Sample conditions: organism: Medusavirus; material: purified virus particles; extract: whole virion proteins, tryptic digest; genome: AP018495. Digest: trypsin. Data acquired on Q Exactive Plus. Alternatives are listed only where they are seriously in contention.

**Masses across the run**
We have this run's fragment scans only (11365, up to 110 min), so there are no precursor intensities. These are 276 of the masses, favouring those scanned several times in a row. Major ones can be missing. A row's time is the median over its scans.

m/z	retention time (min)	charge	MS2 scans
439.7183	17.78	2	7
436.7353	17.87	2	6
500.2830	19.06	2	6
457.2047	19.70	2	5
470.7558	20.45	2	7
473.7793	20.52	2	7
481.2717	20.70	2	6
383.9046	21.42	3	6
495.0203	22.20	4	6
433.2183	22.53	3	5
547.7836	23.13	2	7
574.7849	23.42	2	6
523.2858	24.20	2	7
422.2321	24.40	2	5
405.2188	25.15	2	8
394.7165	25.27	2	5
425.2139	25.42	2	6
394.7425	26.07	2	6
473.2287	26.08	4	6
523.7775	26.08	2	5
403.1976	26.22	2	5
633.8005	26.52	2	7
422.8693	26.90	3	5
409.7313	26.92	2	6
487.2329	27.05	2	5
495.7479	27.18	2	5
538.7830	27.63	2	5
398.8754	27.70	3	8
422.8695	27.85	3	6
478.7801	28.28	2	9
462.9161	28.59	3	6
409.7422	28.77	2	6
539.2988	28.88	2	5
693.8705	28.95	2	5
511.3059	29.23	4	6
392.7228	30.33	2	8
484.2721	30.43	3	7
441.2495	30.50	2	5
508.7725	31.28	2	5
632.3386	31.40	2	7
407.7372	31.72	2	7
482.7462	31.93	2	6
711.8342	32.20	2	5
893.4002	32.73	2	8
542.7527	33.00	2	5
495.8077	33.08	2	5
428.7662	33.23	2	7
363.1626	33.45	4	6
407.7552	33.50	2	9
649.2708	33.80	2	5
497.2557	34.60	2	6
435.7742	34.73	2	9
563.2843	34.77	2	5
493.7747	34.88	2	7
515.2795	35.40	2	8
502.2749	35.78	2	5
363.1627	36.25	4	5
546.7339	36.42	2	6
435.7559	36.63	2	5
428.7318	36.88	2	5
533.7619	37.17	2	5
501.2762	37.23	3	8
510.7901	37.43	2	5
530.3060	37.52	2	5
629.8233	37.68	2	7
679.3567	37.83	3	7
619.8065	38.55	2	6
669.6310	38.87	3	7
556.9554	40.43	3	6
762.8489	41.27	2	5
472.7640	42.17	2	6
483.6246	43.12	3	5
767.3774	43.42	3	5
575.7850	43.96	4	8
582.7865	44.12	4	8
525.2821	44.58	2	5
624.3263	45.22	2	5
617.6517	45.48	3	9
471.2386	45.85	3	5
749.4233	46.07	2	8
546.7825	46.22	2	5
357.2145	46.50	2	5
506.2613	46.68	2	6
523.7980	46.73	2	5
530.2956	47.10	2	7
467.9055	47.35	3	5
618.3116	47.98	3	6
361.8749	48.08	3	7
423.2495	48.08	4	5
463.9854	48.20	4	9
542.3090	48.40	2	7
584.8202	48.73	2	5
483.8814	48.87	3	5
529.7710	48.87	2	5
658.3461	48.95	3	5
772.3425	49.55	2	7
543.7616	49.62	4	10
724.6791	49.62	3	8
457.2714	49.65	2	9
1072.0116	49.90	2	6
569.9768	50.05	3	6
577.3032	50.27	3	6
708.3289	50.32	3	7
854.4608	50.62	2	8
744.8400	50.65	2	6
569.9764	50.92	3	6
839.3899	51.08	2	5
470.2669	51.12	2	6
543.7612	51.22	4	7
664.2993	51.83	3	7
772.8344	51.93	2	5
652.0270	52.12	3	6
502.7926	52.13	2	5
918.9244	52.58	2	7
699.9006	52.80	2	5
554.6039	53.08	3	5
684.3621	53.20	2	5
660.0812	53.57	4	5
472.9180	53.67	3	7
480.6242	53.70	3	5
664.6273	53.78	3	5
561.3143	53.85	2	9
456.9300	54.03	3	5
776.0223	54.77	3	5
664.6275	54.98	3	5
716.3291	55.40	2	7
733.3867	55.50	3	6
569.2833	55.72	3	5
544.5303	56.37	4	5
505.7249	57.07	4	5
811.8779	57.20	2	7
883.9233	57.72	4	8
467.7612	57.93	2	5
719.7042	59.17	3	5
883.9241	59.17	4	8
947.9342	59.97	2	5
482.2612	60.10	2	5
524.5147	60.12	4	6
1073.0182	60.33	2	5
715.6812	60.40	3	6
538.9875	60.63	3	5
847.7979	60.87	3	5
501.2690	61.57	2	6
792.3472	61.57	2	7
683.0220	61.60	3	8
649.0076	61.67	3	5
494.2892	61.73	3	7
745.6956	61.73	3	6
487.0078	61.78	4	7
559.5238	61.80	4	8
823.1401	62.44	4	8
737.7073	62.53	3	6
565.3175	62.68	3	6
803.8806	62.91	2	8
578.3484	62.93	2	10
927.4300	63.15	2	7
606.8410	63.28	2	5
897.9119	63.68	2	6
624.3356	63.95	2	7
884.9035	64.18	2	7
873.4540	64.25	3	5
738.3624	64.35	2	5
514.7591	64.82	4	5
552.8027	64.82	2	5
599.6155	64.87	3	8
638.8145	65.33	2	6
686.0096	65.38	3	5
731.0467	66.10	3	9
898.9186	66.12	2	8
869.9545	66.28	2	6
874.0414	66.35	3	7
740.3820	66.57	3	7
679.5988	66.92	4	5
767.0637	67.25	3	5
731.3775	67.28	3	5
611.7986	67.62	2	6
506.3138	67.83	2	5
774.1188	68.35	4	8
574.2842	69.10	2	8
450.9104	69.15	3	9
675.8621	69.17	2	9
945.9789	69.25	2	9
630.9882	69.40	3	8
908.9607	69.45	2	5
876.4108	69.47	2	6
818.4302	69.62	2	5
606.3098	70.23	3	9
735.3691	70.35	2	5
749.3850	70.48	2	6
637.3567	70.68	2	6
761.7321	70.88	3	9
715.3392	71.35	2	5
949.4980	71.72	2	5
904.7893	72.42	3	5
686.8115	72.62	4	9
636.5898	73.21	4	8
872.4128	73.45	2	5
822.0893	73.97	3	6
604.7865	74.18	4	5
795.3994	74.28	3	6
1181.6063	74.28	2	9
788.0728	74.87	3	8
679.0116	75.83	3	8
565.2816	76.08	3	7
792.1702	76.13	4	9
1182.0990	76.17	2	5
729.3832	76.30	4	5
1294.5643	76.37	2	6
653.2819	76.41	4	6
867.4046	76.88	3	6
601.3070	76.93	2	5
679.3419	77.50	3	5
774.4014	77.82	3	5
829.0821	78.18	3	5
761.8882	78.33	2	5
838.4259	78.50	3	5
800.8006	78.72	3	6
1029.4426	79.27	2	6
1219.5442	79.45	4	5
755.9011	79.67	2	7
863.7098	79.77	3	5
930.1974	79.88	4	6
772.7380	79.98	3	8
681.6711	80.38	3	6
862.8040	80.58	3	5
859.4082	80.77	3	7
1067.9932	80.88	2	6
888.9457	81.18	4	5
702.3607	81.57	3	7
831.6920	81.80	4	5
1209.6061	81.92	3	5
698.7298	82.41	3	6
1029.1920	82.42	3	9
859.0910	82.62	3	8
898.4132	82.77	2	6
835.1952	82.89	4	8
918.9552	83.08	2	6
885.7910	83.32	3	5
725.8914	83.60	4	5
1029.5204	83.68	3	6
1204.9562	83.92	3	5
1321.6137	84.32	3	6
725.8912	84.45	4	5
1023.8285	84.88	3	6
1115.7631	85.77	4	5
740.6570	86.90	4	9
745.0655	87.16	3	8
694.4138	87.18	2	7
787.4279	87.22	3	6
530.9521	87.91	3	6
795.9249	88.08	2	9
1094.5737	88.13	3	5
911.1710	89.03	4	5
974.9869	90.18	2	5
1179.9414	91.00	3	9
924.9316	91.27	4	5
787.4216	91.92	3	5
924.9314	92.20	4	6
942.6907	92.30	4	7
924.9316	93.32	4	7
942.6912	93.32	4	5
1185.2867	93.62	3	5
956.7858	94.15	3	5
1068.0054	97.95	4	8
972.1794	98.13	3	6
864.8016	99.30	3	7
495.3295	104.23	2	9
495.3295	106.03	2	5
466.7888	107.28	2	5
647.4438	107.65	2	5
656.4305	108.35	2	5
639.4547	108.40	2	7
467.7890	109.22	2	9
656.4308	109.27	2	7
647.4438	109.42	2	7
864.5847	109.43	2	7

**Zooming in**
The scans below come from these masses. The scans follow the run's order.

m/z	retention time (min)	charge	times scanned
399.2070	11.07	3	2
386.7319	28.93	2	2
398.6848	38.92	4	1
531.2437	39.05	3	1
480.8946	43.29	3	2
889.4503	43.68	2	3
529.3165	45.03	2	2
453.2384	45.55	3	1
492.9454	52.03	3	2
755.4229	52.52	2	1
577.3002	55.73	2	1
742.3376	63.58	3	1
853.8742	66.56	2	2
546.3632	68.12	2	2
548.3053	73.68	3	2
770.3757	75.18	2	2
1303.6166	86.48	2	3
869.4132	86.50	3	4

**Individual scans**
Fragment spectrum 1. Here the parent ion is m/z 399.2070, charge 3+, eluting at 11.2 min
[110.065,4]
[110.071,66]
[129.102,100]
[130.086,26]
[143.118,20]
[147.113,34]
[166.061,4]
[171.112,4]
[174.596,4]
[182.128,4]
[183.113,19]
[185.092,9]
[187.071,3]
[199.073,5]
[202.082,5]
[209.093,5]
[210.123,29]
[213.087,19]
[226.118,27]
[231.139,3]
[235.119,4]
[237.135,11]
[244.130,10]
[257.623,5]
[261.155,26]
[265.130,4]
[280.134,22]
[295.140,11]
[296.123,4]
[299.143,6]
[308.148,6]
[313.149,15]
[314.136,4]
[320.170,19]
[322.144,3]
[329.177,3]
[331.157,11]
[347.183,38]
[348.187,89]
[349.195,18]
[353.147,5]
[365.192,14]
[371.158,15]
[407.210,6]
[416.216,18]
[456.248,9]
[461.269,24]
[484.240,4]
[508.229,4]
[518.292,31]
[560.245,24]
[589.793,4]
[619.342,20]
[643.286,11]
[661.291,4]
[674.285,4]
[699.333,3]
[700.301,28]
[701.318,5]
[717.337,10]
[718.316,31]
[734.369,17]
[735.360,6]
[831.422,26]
Best match: QVHPDTGISNK
ID confidence: 99%
Peak annotations:
[110.065,4] [unassigned]
[110.071,66] [imm H]
[129.102,100] [y1-H2O]
[130.086,26] [y1-NH3]
[143.118,20] [GI-CO internal]
[147.113,34] [y1]
[166.061,4] [unassigned]
[171.112,4] [GI internal]
[174.596,4] [y3^2+]
[182.128,4] [unassigned]
[183.113,19] [unassigned]
[185.092,9] [PD-CO internal]
[187.071,3] [unassigned]
[199.073,5] [unassigned]
[202.082,5] [SN internal]
[209.093,5] [unassigned]
[210.123,29] [b2-H2O]
[213.087,19] [PD internal]
[226.118,27] [unassigned]
[231.139,3] [y4^2+]
[235.119,4] [HP internal]
[237.135,11] [VH internal]
[244.130,10] [y2-NH3]
[257.623,5] [unassigned]
[261.155,26] [y2]
[265.130,4] [unassigned]
[280.134,22] [b5-H2O^2+]
[295.140,11] [unassigned]
[296.123,4] [PDT-H2O internal]
[299.143,6] [unassigned]
[308.148,6] [unassigned]
[313.149,15] [unassigned]
[314.136,4] [PDT internal]
[320.170,19] [unassigned]
[322.144,3] [unassigned]
[329.177,3] [unassigned]
[331.157,11] [y3-NH3]
[347.183,38] [b3-H2O]
[348.187,89] [y3]
[349.195,18] [unassigned]
[353.147,5] [unassigned]
[365.192,14] [b3]
[371.158,15] [PDTG internal]
[407.210,6] [y8-H2O^2+]
[416.216,18] [y8^2+]
[456.248,9] [unassigned]
[461.269,24] [y4]
[484.240,4] [PDTGI internal]
[508.229,4] [unassigned]
[518.292,31] [y5]
[560.245,24] [b5-NH3]
[589.793,4] [unassigned]
[619.342,20] [y6]
[643.286,11] [unassigned]
[661.291,4] [b6-NH3]
[674.285,4] [unassigned]
[699.333,3] [unassigned]
[700.301,28] [unassigned]
[701.318,5] [unassigned]
[717.337,10] [b7-H2O]
[718.316,31] [b7-NH3]
[734.369,17] [y7]
[735.360,6] [unassigned]
[831.422,26] [y8]

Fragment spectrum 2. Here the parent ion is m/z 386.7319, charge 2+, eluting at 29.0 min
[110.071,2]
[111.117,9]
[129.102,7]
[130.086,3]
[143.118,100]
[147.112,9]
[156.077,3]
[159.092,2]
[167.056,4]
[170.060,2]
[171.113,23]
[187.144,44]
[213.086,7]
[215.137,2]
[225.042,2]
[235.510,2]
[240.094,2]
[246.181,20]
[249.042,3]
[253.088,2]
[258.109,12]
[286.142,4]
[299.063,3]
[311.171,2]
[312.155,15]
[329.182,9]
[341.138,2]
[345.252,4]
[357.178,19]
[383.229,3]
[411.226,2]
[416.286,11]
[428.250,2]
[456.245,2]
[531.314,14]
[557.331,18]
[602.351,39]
Best match: GLADAVVK
ID confidence: 95%
Peak annotations:
[110.071,2] [unassigned]
[111.117,9] [unassigned]
[129.102,7] [y1-H2O]
[130.086,3] [y1-NH3]
[143.118,100] [a2]
[147.112,9] [y1]
[156.077,3] [unassigned]
[159.092,2] [unassigned]
[167.056,4] [unassigned]
[170.060,2] [unassigned]
[171.113,23] [b2]
[187.144,44] [unassigned]
[213.086,7] [unassigned]
[215.137,2] [unassigned]
[225.042,2] [unassigned]
[235.510,2] [unassigned]
[240.094,2] [unassigned]
[246.181,20] [y2]
[249.042,3] [unassigned]
[253.088,2] [unassigned]
[258.109,12] [ADA internal]
[286.142,4] [DAV internal]
[299.063,3] [unassigned]
[311.171,2] [unassigned]
[312.155,15] [unassigned]
[329.182,9] [a4]
[341.138,2] [unassigned]
[345.252,4] [y3]
[357.178,19] [b4]
[383.229,3] [unassigned]
[411.226,2] [unassigned]
[416.286,11] [y4]
[428.250,2] [unassigned]
[456.245,2] [unassigned]
[531.314,14] [y5]
[557.331,18] [unassigned]
[602.351,39] [y6]

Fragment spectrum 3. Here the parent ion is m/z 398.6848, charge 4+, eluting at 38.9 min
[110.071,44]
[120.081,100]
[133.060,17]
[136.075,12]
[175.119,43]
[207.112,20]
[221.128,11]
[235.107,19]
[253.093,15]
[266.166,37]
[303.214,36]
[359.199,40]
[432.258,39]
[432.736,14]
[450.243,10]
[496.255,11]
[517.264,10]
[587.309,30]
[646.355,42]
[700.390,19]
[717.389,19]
Best match: DC[Carbamidomethyl]DHLSFADVEKR
ID confidence: 99%
Peak annotations:
[110.071,44] [imm H]
[120.081,100] [imm F]
[133.060,17] [unassigned]
[136.075,12] [unassigned]
[175.119,43] [y1]
[207.112,20] [SF-CO internal]
[221.128,11] [unassigned]
[235.107,19] [SF internal]
[253.093,15] [DH internal]
[266.166,37] [y4^2+]
[303.214,36] [y2]
[359.199,40] [y6^2+]
[432.258,39] [y3]
[432.736,14] [y7^2+]
[450.243,10] [unassigned]
[496.255,11] [unassigned]
[517.264,10] [unassigned]
[587.309,30] [unassigned]
[646.355,42] [y5]
[700.390,19] [unassigned]
[717.389,19] [y6]

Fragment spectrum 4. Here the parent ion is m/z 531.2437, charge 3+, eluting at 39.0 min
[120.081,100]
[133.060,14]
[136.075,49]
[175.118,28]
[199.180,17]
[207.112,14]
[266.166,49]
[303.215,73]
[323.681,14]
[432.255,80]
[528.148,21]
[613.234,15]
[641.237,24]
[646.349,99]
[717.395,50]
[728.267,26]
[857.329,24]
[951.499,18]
The same neutral mass as scan 3, at another charge and at about the same time. Recurring here: scan 3's y1, y2, y3, y4^2+, y5 and y6.
Best match: DC[Carbamidomethyl]DHLSFADVEKR
ID confidence: 99%
Peak annotations:
[120.081,100] [imm F]
[133.060,14] [unassigned]
[136.075,49] [unassigned]
[175.118,28] [y1]
[199.180,17] [unassigned]
[207.112,14] [unassigned]
[266.166,49] [y4^2+]
[303.215,73] [y2]
[323.681,14] [y5^2+]
[432.255,80] [y3]
[528.148,21] [b4]
[613.234,15] [unassigned]
[641.237,24] [b5]
[646.349,99] [y5]
[717.395,50] [y6]
[728.267,26] [b6]
[857.329,24] [b7-H2O]
[951.499,18] [y8]

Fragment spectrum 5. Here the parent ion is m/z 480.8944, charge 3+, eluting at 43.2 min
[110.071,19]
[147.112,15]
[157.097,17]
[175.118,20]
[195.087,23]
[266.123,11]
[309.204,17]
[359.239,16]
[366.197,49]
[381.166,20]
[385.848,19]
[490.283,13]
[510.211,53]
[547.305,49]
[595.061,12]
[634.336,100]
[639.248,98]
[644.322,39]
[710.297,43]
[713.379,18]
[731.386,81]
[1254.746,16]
Best match: HGWEEAPSGMLAR
ID confidence: 99%
Peak annotations:
[110.071,19] [imm H]
[147.112,15] [unassigned]
[157.097,17] [unassigned]
[175.118,20] [y1]
[195.087,23] [b2]
[266.123,11] [unassigned]
[309.204,17] [unassigned]
[359.239,16] [y3]
[366.197,49] [y7^2+]
[381.166,20] [b3]
[385.848,19] [unassigned]
[490.283,13] [y4]
[510.211,53] [b4]
[547.305,49] [y5]
[595.061,12] [unassigned]
[634.336,100] [y6]
[639.248,98] [b5]
[644.322,39] [unassigned]
[710.297,43] [b6]
[713.379,18] [y7-H2O]
[731.386,81] [y7]
[1254.746,16] [unassigned]

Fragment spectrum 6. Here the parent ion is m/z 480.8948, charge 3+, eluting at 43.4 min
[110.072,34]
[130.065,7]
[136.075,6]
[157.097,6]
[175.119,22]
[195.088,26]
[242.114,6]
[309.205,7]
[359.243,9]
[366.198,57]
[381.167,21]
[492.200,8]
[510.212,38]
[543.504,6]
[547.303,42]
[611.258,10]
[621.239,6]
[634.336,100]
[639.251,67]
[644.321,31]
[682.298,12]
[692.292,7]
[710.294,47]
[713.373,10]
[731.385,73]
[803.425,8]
The same precursor as scan 5 and at about the same time. Shared peaks include scan 5's b5, b6, y1, y3, y5, y6, y7 and y7^2+.
Best match: HGWEEAPSGMLAR
ID confidence: 99%
Peak annotations:
[110.072,34] [imm H]
[130.065,7] [unassigned]
[136.075,6] [unassigned]
[157.097,6] [unassigned]
[175.119,22] [y1]
[195.088,26] [b2]
[242.114,6] [PSG internal]
[309.205,7] [unassigned]
[359.243,9] [y3]
[366.198,57] [y7^2+]
[381.167,21] [b3]
[492.200,8] [b4-H2O]
[510.212,38] [b4]
[543.504,6] [unassigned]
[547.303,42] [y5]
[611.258,10] [a5]
[621.239,6] [b5-H2O]
[634.336,100] [y6]
[639.251,67] [b5]
[644.321,31] [unassigned]
[682.298,12] [a6]
[692.292,7] [b6-H2O]
[710.294,47] [b6]
[713.373,10] [y7-H2O]
[731.385,73] [y7]
[803.425,8] [unassigned]

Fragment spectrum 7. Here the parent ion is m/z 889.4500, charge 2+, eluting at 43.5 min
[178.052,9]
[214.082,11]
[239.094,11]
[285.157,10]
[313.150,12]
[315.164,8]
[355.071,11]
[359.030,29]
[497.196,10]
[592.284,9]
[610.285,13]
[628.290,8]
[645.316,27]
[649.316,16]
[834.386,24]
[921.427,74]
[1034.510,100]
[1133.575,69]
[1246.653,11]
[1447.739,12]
Best match: GSSVSNLVISNAGTSDAAK
ID confidence: 90%
Peak annotations:
[178.052,9] [unassigned]
[214.082,11] [b3-H2O]
[239.094,11] [unassigned]
[285.157,10] [unassigned]
[313.150,12] [b4-H2O]
[315.164,8] [SNL internal]
[355.071,11] [unassigned]
[359.030,29] [unassigned]
[497.196,10] [unassigned]
[592.284,9] [y6]
[610.285,13] [unassigned]
[628.290,8] [b7-NH3]
[645.316,27] [b7]
[649.316,16] [y7]
[834.386,24] [y9]
[921.427,74] [y10]
[1034.510,100] [y11]
[1133.575,69] [y12]
[1246.653,11] [y13]
[1447.739,12] [y15]

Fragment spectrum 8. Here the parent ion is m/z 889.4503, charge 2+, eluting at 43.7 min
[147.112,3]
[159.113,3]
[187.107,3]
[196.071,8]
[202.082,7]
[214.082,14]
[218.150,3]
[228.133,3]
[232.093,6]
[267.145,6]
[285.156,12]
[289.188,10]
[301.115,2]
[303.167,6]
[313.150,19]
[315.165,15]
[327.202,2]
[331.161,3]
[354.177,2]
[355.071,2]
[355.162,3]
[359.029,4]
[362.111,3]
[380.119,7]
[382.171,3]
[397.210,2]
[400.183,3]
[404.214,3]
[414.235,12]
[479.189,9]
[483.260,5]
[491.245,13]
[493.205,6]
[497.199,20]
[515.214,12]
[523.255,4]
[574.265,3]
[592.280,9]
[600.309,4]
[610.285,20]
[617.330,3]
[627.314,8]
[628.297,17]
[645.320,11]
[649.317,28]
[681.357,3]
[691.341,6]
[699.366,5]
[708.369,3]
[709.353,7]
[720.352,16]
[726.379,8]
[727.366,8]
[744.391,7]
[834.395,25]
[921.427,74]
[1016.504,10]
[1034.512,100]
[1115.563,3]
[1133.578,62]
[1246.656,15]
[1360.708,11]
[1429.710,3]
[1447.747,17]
The same precursor as scan 7 and at about the same time. Recurring here: that scan's b7, y7, y9, y10, y11, y12, y13 and y15.
Best match: GSSVSNLVISNAGTSDAAK
ID confidence: 99%
Peak annotations:
[147.112,3] [y1]
[159.113,3] [SV-CO internal]
[187.107,3] [SV internal]
[196.071,8] [unassigned]
[202.082,7] [SN internal]
[214.082,14] [b3-H2O]
[218.150,3] [y2]
[228.133,3] [NL internal]
[232.093,6] [b3]
[267.145,6] [unassigned]
[285.156,12] [unassigned]
[289.188,10] [y3]
[301.115,2] [unassigned]
[303.167,6] [a4]
[313.150,19] [b4-H2O]
[315.165,15] [SNL internal]
[327.202,2] [NLV internal]
[331.161,3] [b4]
[354.177,2] [unassigned]
[355.071,2] [unassigned]
[355.162,3] [unassigned]
[359.029,4] [unassigned]
[362.111,3] [unassigned]
[380.119,7] [unassigned]
[382.171,3] [unassigned]
[397.210,2] [unassigned]
[400.183,3] [b5-H2O]
[404.214,3] [y4]
[414.235,12] [VSNL internal]
[479.189,9] [unassigned]
[483.260,5] [unassigned]
[491.245,13] [y5]
[493.205,6] [unassigned]
[497.199,20] [unassigned]
[515.214,12] [b6-NH3]
[523.255,4] [unassigned]
[574.265,3] [unassigned]
[592.280,9] [unassigned]
[600.309,4] [unassigned]
[610.285,20] [unassigned]
[617.330,3] [a7]
[627.314,8] [b7-H2O]
[628.297,17] [b7-NH3]
[645.320,11] [b7]
[649.317,28] [y7]
[681.357,3] [unassigned]
[691.341,6] [unassigned]
[699.366,5] [unassigned]
[708.369,3] [unassigned]
[709.353,7] [unassigned]
[720.352,16] [y8]
[726.379,8] [b8-H2O]
[727.366,8] [b8-NH3]
[744.391,7] [b8]
[834.395,25] [y9]
[921.427,74] [y10]
[1016.504,10] [y11-H2O]
[1034.512,100] [y11]
[1115.563,3] [y12-H2O]
[1133.578,62] [y12]
[1246.656,15] [y13]
[1360.708,11] [y14]
[1429.710,3] [unassigned]
[1447.747,17] [y15]

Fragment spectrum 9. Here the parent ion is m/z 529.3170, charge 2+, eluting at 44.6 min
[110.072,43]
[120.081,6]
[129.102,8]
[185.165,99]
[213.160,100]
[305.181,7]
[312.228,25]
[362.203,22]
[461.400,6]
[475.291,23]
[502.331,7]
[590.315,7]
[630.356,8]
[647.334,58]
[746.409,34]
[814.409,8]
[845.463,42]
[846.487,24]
Best match: VLVVGDIGTGK
ID confidence: 99%
Peak annotations:
[110.072,43] [unassigned]
[120.081,6] [unassigned]
[129.102,8] [y1-H2O]
[185.165,99] [a2]
[213.160,100] [b2]
[305.181,7] [y3]
[312.228,25] [b3]
[362.203,22] [y4]
[461.400,6] [unassigned]
[475.291,23] [y5]
[502.331,7] [unassigned]
[590.315,7] [y6]
[630.356,8] [unassigned]
[647.334,58] [y7]
[746.409,34] [y8]
[814.409,8] [unassigned]
[845.463,42] [y9]
[846.487,24] [unassigned]

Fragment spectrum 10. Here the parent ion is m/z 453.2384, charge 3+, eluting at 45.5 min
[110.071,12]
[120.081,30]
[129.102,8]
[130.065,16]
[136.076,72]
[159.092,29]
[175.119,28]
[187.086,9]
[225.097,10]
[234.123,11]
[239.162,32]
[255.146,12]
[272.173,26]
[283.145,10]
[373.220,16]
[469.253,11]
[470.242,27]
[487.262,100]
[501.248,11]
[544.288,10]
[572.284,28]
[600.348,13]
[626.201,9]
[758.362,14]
Best match: YSHLAWINTPR
ID confidence: 99%
Peak annotations:
[110.071,12] [imm H]
[120.081,30] [unassigned]
[129.102,8] [unassigned]
[130.065,16] [unassigned]
[136.076,72] [imm Y]
[159.092,29] [imm W]
[175.119,28] [y1]
[187.086,9] [unassigned]
[225.097,10] [SH internal]
[234.123,11] [unassigned]
[239.162,32] [unassigned]
[255.146,12] [y2-NH3]
[272.173,26] [y2]
[283.145,10] [unassigned]
[373.220,16] [y3]
[469.253,11] [y4-H2O]
[470.242,27] [y4-NH3]
[487.262,100] [y4]
[501.248,11] [b4]
[544.288,10] [a5]
[572.284,28] [b5]
[600.348,13] [y5]
[626.201,9] [unassigned]
[758.362,14] [b6]

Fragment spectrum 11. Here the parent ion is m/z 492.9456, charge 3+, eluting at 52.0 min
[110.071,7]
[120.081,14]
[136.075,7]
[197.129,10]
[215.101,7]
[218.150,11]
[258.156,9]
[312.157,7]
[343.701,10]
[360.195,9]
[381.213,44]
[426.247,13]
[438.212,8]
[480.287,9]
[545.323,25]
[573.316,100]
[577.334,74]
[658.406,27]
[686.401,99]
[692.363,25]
Best match: TRPAFLVDPVYAK
ID confidence: 99%
Peak annotations:
[110.071,7] [unassigned]
[120.081,14] [imm F]
[136.075,7] [imm Y]
[197.129,10] [PV internal]
[215.101,7] [VD internal]
[218.150,11] [y2]
[258.156,9] [b2]
[312.157,7] [VDP internal]
[343.701,10] [b6^2+]
[360.195,9] [PVY internal]
[381.213,44] [y3]
[426.247,13] [b4]
[438.212,8] [unassigned]
[480.287,9] [y4]
[545.323,25] [a5]
[573.316,100] [b5]
[577.334,74] [y5]
[658.406,27] [a6]
[686.401,99] [b6]
[692.363,25] [y6]

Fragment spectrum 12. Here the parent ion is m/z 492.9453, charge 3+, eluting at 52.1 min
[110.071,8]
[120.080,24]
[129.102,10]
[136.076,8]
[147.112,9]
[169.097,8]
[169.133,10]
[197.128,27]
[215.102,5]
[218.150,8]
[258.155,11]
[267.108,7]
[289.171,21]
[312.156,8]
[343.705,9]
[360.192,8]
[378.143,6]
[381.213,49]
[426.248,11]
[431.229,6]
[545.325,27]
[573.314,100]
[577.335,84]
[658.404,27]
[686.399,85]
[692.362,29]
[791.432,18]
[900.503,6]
The same precursor as scan 11 and at about the same time. The peaks in common include scan 11's b4, b5, b6, b6^2+, y2, y3, y5 and y6.
Best match: TRPAFLVDPVYAK
ID confidence: 99%
Peak annotations:
[110.071,8] [unassigned]
[120.080,24] [imm F]
[129.102,10] [y1-H2O]
[136.076,8] [imm Y]
[147.112,9] [y1]
[169.097,8] [PA internal]
[169.133,10] [PV-CO internal]
[197.128,27] [PV internal]
[215.102,5] [VD internal]
[218.150,8] [y2]
[258.155,11] [b2]
[267.108,7] [unassigned]
[289.171,21] [y5^2+]
[312.156,8] [VDP internal]
[343.705,9] [b6^2+]
[360.192,8] [PVY internal]
[378.143,6] [unassigned]
[381.213,49] [y3]
[426.248,11] [b4]
[431.229,6] [PVYA internal]
[545.325,27] [unassigned]
[573.314,100] [b5]
[577.335,84] [y5]
[658.404,27] [a6]
[686.399,85] [b6]
[692.362,29] [y6]
[791.432,18] [y7]
[900.503,6] [b8]

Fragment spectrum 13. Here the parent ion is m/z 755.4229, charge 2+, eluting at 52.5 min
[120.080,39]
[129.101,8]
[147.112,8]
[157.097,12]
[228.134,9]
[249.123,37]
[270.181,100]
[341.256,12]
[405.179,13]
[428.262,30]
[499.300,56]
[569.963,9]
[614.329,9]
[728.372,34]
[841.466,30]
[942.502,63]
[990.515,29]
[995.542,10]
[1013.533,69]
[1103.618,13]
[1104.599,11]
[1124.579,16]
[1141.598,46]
Best match: GVLVQATLNDAPVGR
ID confidence: 99%
Peak annotations:
[120.080,39] [unassigned]
[129.101,8] [a2]
[147.112,8] [unassigned]
[157.097,12] [b2]
[228.134,9] [VQ internal]
[249.123,37] [unassigned]
[270.181,100] [b3]
[341.256,12] [unassigned]
[405.179,13] [unassigned]
[428.262,30] [y4]
[499.300,56] [y5]
[569.963,9] [unassigned]
[614.329,9] [y6]
[728.372,34] [y7]
[841.466,30] [y8]
[942.502,63] [y9]
[990.515,29] [unassigned]
[995.542,10] [y10-H2O]
[1013.533,69] [y10]
[1103.618,13] [unassigned]
[1104.599,11] [unassigned]
[1124.579,16] [y11-NH3]
[1141.598,46] [y11]

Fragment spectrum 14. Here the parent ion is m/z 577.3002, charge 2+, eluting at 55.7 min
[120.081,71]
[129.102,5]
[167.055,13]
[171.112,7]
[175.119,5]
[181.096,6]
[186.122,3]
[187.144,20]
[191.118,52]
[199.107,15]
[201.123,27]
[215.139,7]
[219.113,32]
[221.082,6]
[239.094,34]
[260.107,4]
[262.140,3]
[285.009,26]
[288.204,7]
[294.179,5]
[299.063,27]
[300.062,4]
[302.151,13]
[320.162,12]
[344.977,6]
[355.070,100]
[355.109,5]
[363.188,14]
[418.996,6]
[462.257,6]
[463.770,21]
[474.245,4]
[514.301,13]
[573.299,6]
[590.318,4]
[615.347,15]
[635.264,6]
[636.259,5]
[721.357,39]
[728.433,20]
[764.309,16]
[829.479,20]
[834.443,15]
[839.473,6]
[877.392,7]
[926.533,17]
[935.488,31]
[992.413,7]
Best match: AFTLMQVTDK
ID confidence: 99%
Peak annotations:
[120.081,71] [imm F]
[129.102,5] [y1-H2O]
[167.055,13] [unassigned]
[171.112,7] [unassigned]
[175.119,5] [unassigned]
[181.096,6] [unassigned]
[186.122,3] [unassigned]
[187.144,20] [unassigned]
[191.118,52] [a2]
[199.107,15] [unassigned]
[201.123,27] [unassigned]
[215.139,7] [unassigned]
[219.113,32] [b2]
[221.082,6] [unassigned]
[239.094,34] [unassigned]
[260.107,4] [unassigned]
[262.140,3] [y2]
[285.009,26] [unassigned]
[288.204,7] [unassigned]
[294.179,5] [unassigned]
[299.063,27] [unassigned]
[300.062,4] [unassigned]
[302.151,13] [b3-H2O]
[320.162,12] [b3]
[344.977,6] [unassigned]
[355.070,100] [unassigned]
[355.109,5] [unassigned]
[363.188,14] [y3]
[418.996,6] [unassigned]
[462.257,6] [y4]
[463.770,21] [unassigned]
[474.245,4] [unassigned]
[514.301,13] [unassigned]
[573.299,6] [unassigned]
[590.318,4] [y5]
[615.347,15] [unassigned]
[635.264,6] [unassigned]
[636.259,5] [unassigned]
[721.357,39] [y6]
[728.433,20] [unassigned]
[764.309,16] [unassigned]
[829.479,20] [unassigned]
[834.443,15] [y7]
[839.473,6] [unassigned]
[877.392,7] [unassigned]
[926.533,17] [unassigned]
[935.488,31] [y8]
[992.413,7] [unassigned]

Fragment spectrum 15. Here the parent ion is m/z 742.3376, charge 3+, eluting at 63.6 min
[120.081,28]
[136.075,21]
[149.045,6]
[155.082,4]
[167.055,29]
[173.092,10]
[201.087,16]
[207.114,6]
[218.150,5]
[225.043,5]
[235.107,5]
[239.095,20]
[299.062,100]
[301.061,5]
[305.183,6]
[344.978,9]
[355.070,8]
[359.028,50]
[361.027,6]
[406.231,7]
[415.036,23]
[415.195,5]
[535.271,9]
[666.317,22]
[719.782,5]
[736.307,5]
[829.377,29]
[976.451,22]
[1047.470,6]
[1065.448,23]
Best match: AEEYAKDEEIAFYMETSAK
ID confidence: 99%
Peak annotations:
[120.081,28] [imm F]
[136.075,21] [imm Y]
[149.045,6] [unassigned]
[155.082,4] [unassigned]
[167.055,29] [unassigned]
[173.092,10] [a2]
[201.087,16] [b2]
[207.114,6] [YA-CO internal]
[218.150,5] [y2]
[225.043,5] [unassigned]
[235.107,5] [YA internal]
[239.095,20] [unassigned]
[299.062,100] [unassigned]
[301.061,5] [unassigned]
[305.183,6] [y3]
[344.978,9] [unassigned]
[355.070,8] [unassigned]
[359.028,50] [unassigned]
[361.027,6] [unassigned]
[406.231,7] [y4]
[415.036,23] [unassigned]
[415.195,5] [y7^2+]
[535.271,9] [y5]
[666.317,22] [y6]
[719.782,5] [unassigned]
[736.307,5] [unassigned]
[829.377,29] [y7]
[976.451,22] [y8]
[1047.470,6] [y9]
[1065.448,23] [b9]

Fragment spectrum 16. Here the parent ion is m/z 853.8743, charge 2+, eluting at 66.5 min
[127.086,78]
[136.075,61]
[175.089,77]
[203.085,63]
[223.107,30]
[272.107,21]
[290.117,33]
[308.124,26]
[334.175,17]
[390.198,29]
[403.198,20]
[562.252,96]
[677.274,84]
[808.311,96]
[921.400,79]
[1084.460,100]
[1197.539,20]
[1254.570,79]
Best match: AMSYGLYLMDGDNEK
ID confidence: 99%
Peak annotations:
[127.086,78] [unassigned]
[136.075,61] [imm Y]
[175.089,77] [a2]
[203.085,63] [b2]
[223.107,30] [unassigned]
[272.107,21] [b3-H2O]
[290.117,33] [b3]
[308.124,26] [SYG internal]
[334.175,17] [YGL internal]
[390.198,29] [y3]
[403.198,20] [unassigned]
[562.252,96] [y5]
[677.274,84] [y6]
[808.311,96] [y7]
[921.400,79] [y8]
[1084.460,100] [y9]
[1197.539,20] [y10]
[1254.570,79] [y11]

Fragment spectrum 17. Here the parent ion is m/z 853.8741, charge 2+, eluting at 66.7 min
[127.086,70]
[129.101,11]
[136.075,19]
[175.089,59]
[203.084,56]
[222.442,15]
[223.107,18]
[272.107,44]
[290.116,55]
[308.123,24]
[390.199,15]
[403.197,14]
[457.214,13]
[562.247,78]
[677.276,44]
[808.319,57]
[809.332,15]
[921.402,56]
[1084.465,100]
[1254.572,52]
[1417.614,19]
Same precursor as scan 16 and at about the same time. Recurring here: scan 16's b3, y3, y5, y6, y7, y8, y9 and y11.
Best match: AMSYGLYLMDGDNEK
ID confidence: 99%
Peak annotations:
[127.086,70] [unassigned]
[129.101,11] [y1-H2O]
[136.075,19] [imm Y]
[175.089,59] [a2]
[203.084,56] [b2]
[222.442,15] [unassigned]
[223.107,18] [unassigned]
[272.107,44] [b3-H2O]
[290.116,55] [b3]
[308.123,24] [SYG internal]
[390.199,15] [y3]
[403.197,14] [unassigned]
[457.214,13] [unassigned]
[562.247,78] [y5]
[677.276,44] [y6]
[808.319,57] [y7]
[809.332,15] [unassigned]
[921.402,56] [y8]
[1084.465,100] [y9]
[1254.572,52] [y11]
[1417.614,19] [unassigned]

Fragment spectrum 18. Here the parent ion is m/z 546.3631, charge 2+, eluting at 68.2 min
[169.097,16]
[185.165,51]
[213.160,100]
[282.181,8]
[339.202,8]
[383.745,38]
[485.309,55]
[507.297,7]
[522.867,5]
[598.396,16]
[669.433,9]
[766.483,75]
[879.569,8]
Best match: VLIKGRHIR
ID confidence: 35%
Peak annotations:
[169.097,16] [unassigned]
[185.165,51] [a2]
[213.160,100] [b2]
[282.181,8] [unassigned]
[339.202,8] [unassigned]
[383.745,38] [y6^2+]
[485.309,55] [unassigned]
[507.297,7] [unassigned]
[522.867,5] [unassigned]
[598.396,16] [unassigned]
[669.433,9] [unassigned]
[766.483,75] [y6]
[879.569,8] [y7]

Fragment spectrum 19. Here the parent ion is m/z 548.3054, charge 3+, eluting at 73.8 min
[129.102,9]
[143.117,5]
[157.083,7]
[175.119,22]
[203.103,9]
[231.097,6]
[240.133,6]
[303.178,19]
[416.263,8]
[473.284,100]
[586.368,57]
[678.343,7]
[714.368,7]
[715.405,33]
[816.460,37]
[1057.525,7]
Best match: EKVDEILTELGIQR
ID confidence: 99%
Peak annotations:
[129.102,9] [unassigned]
[143.117,5] [unassigned]
[157.083,7] [unassigned]
[175.119,22] [y1]
[203.103,9] [TE-CO internal]
[231.097,6] [TE internal]
[240.133,6] [b2-H2O]
[303.178,19] [y2]
[416.263,8] [y3]
[473.284,100] [y4]
[586.368,57] [y5]
[678.343,7] [unassigned]
[714.368,7] [b6]
[715.405,33] [y6]
[816.460,37] [y7]
[1057.525,7] [unassigned]

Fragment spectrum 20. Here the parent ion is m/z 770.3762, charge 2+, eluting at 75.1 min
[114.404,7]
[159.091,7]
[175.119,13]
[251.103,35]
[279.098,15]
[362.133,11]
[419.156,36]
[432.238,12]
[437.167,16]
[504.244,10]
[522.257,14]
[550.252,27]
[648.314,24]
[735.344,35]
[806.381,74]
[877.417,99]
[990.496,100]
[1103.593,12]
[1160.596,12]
Best match: DYTGILAASSEWAR
ID confidence: 99%
Peak annotations:
[114.404,7] [unassigned]
[159.091,7] [imm W]
[175.119,13] [y1]
[251.103,35] [a2]
[279.098,15] [b2]
[362.133,11] [b3-H2O]
[419.156,36] [b4-H2O]
[432.238,12] [y3]
[437.167,16] [b4]
[504.244,10] [unassigned]
[522.257,14] [a5]
[550.252,27] [b5]
[648.314,24] [y5]
[735.344,35] [y6]
[806.381,74] [y7]
[877.417,99] [y8]
[990.496,100] [y9]
[1103.593,12] [y10]
[1160.596,12] [y11]

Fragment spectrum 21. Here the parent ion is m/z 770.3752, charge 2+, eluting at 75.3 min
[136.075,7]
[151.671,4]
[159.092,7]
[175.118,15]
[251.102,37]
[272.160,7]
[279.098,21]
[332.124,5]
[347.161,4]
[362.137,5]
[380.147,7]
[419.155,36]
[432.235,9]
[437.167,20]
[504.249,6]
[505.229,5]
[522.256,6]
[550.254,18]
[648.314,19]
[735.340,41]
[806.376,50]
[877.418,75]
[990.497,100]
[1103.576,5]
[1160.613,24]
The same precursor as scan 20 and at about the same time. The peaks in common include scan 20's y3, y5, y6, y7, y8, y9, y10 and y11.
Best match: DYTGILAASSEWAR
ID confidence: 99%
Peak annotations:
[136.075,7] [imm Y]
[151.671,4] [unassigned]
[159.092,7] [imm W]
[175.118,15] [y1]
[251.102,37] [a2]
[272.160,7] [TGI internal]
[279.098,21] [b2]
[332.124,5] [unassigned]
[347.161,4] [unassigned]
[362.137,5] [b3-H2O]
[380.147,7] [b3]
[419.155,36] [b4-H2O]
[432.235,9] [y3]
[437.167,20] [b4]
[504.249,6] [unassigned]
[505.229,5] [unassigned]
[522.256,6] [a5]
[550.254,18] [b5]
[648.314,19] [y5]
[735.340,41] [y6]
[806.376,50] [y7]
[877.418,75] [y8]
[990.497,100] [y9]
[1103.576,5] [y10]
[1160.613,24] [y11]

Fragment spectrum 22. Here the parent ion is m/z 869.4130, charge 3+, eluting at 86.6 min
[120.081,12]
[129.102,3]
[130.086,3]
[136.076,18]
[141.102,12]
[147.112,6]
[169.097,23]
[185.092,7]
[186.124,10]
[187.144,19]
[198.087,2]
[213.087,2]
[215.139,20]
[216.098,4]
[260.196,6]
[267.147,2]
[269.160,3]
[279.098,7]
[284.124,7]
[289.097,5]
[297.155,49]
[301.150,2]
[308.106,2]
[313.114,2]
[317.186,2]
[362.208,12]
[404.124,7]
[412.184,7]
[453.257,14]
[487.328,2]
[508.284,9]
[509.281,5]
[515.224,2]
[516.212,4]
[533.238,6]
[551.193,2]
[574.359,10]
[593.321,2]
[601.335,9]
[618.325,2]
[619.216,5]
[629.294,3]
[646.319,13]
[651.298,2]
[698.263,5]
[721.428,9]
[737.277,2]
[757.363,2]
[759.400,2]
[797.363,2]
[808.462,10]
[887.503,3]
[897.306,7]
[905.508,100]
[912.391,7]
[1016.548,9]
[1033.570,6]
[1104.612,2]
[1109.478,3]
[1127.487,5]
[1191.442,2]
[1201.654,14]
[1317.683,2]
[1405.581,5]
Best match: TLFFC[Carbamidomethyl]QDSQYDPAQPSFSNILK
ID confidence: 99%
Peak annotations:
[120.081,12] [imm F]
[129.102,3] [y1-H2O]
[130.086,3] [y1-NH3]
[136.076,18] [imm Y]
[141.102,12] [PA-CO internal]
[147.112,6] [y1]
[169.097,23] [PA internal]
[185.092,7] [PS internal]
[186.124,10] [unassigned]
[187.144,19] [y3^2+]
[198.087,2] [SQ-H2O internal]
[213.087,2] [DP internal]
[215.139,20] [b2]
[216.098,4] [SQ internal]
[260.196,6] [y2]
[267.147,2] [unassigned]
[269.160,3] [unassigned]
[279.098,7] [YD internal]
[284.124,7] [DPA internal]
[289.097,5] [C[Carbamidomethyl]Q internal]
[297.155,49] [PAQ internal]
[301.150,2] [unassigned]
[308.106,2] [FC[Carbamidomethyl] internal]
[313.114,2] [unassigned]
[317.186,2] [unassigned]
[362.208,12] [b3]
[404.124,7] [C[Carbamidomethyl]QD internal]
[412.184,7] [DPAQ internal]
[453.257,14] [y8^2+]
[487.328,2] [y4]
[508.284,9] [y9-H2O^2+]
[509.281,5] [b4]
[515.224,2] [unassigned]
[516.212,4] [unassigned]
[533.238,6] [PSFSN internal]
[551.193,2] [FC[Carbamidomethyl]QD internal]
[574.359,10] [y5]
[593.321,2] [unassigned]
[601.335,9] [y11^2+]
[618.325,2] [unassigned]
[619.216,5] [unassigned]
[629.294,3] [unassigned]
[646.319,13] [PSFSNI internal]
[651.298,2] [b5-H2O]
[698.263,5] [unassigned]
[721.428,9] [y6]
[737.277,2] [unassigned]
[757.363,2] [unassigned]
[759.400,2] [unassigned]
[797.363,2] [b6]
[808.462,10] [y7]
[887.503,3] [y8-H2O]
[897.306,7] [unassigned]
[905.508,100] [y8]
[912.391,7] [b7]
[1016.548,9] [y9-NH3]
[1033.570,6] [y9]
[1104.612,2] [y10]
[1109.478,3] [b9-H2O]
[1127.487,5] [b9]
[1191.442,2] [unassigned]
[1201.654,14] [y11]
[1317.683,2] [unassigned]
[1405.581,5] [b11]

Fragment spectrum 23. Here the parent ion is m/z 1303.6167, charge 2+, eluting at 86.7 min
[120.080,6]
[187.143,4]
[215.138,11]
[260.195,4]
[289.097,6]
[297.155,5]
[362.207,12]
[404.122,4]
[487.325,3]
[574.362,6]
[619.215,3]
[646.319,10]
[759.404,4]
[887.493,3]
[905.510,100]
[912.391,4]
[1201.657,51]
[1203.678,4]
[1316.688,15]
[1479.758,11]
The same neutral mass as scan 22, in a different charge state and at about the same time. The peaks in common include scan 22's b2, b3, b7, y2, y4, y5, y8 and y11.
Best match: TLFFC[Carbamidomethyl]QDSQYDPAQPSFSNILK
ID confidence: 90%
Peak annotations:
[120.080,6] [imm F]
[187.143,4] [a2]
[215.138,11] [b2]
[260.195,4] [y2]
[289.097,6] [C[Carbamidomethyl]Q internal]
[297.155,5] [PAQ internal]
[362.207,12] [b3]
[404.122,4] [C[Carbamidomethyl]QD internal]
[487.325,3] [y4]
[574.362,6] [y5]
[619.215,3] [unassigned]
[646.319,10] [PSFSNI internal]
[759.404,4] [unassigned]
[887.493,3] [y8-H2O]
[905.510,100] [y8]
[912.391,4] [b7]
[1201.657,51] [y11]
[1203.678,4] [unassigned]
[1316.688,15] [y12]
[1479.758,11] [y13]

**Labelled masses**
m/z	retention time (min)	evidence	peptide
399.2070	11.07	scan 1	QVHPDTGISNK
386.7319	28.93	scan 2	GLADAVVK
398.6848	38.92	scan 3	DC[Carbamidomethyl]DHLSFADVEKR
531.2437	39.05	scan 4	DC[Carbamidomethyl]DHLSFADVEKR
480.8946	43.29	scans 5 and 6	HGWEEAPSGMLAR
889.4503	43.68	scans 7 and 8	GSSVSNLVISNAGTSDAAK
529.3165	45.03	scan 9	VLVVGDIGTGK
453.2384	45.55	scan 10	YSHLAWINTPR
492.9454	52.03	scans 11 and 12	TRPAFLVDPVYAK
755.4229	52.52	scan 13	GVLVQATLNDAPVGR
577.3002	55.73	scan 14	AFTLMQVTDK
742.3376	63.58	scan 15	AEEYAKDEEIAFYMETSAK
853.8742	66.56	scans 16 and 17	AMSYGLYLMDGDNEK
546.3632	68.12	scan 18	VLIKGRHIR (only a guess)
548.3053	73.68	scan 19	EKVDEILTELGIQR
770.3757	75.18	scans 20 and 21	DYTGILAASSEWAR
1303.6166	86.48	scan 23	TLFFC[Carbamidomethyl]QDSQYDPAQPSFSNILK
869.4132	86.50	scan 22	TLFFC[Carbamidomethyl]QDSQYDPAQPSFSNILK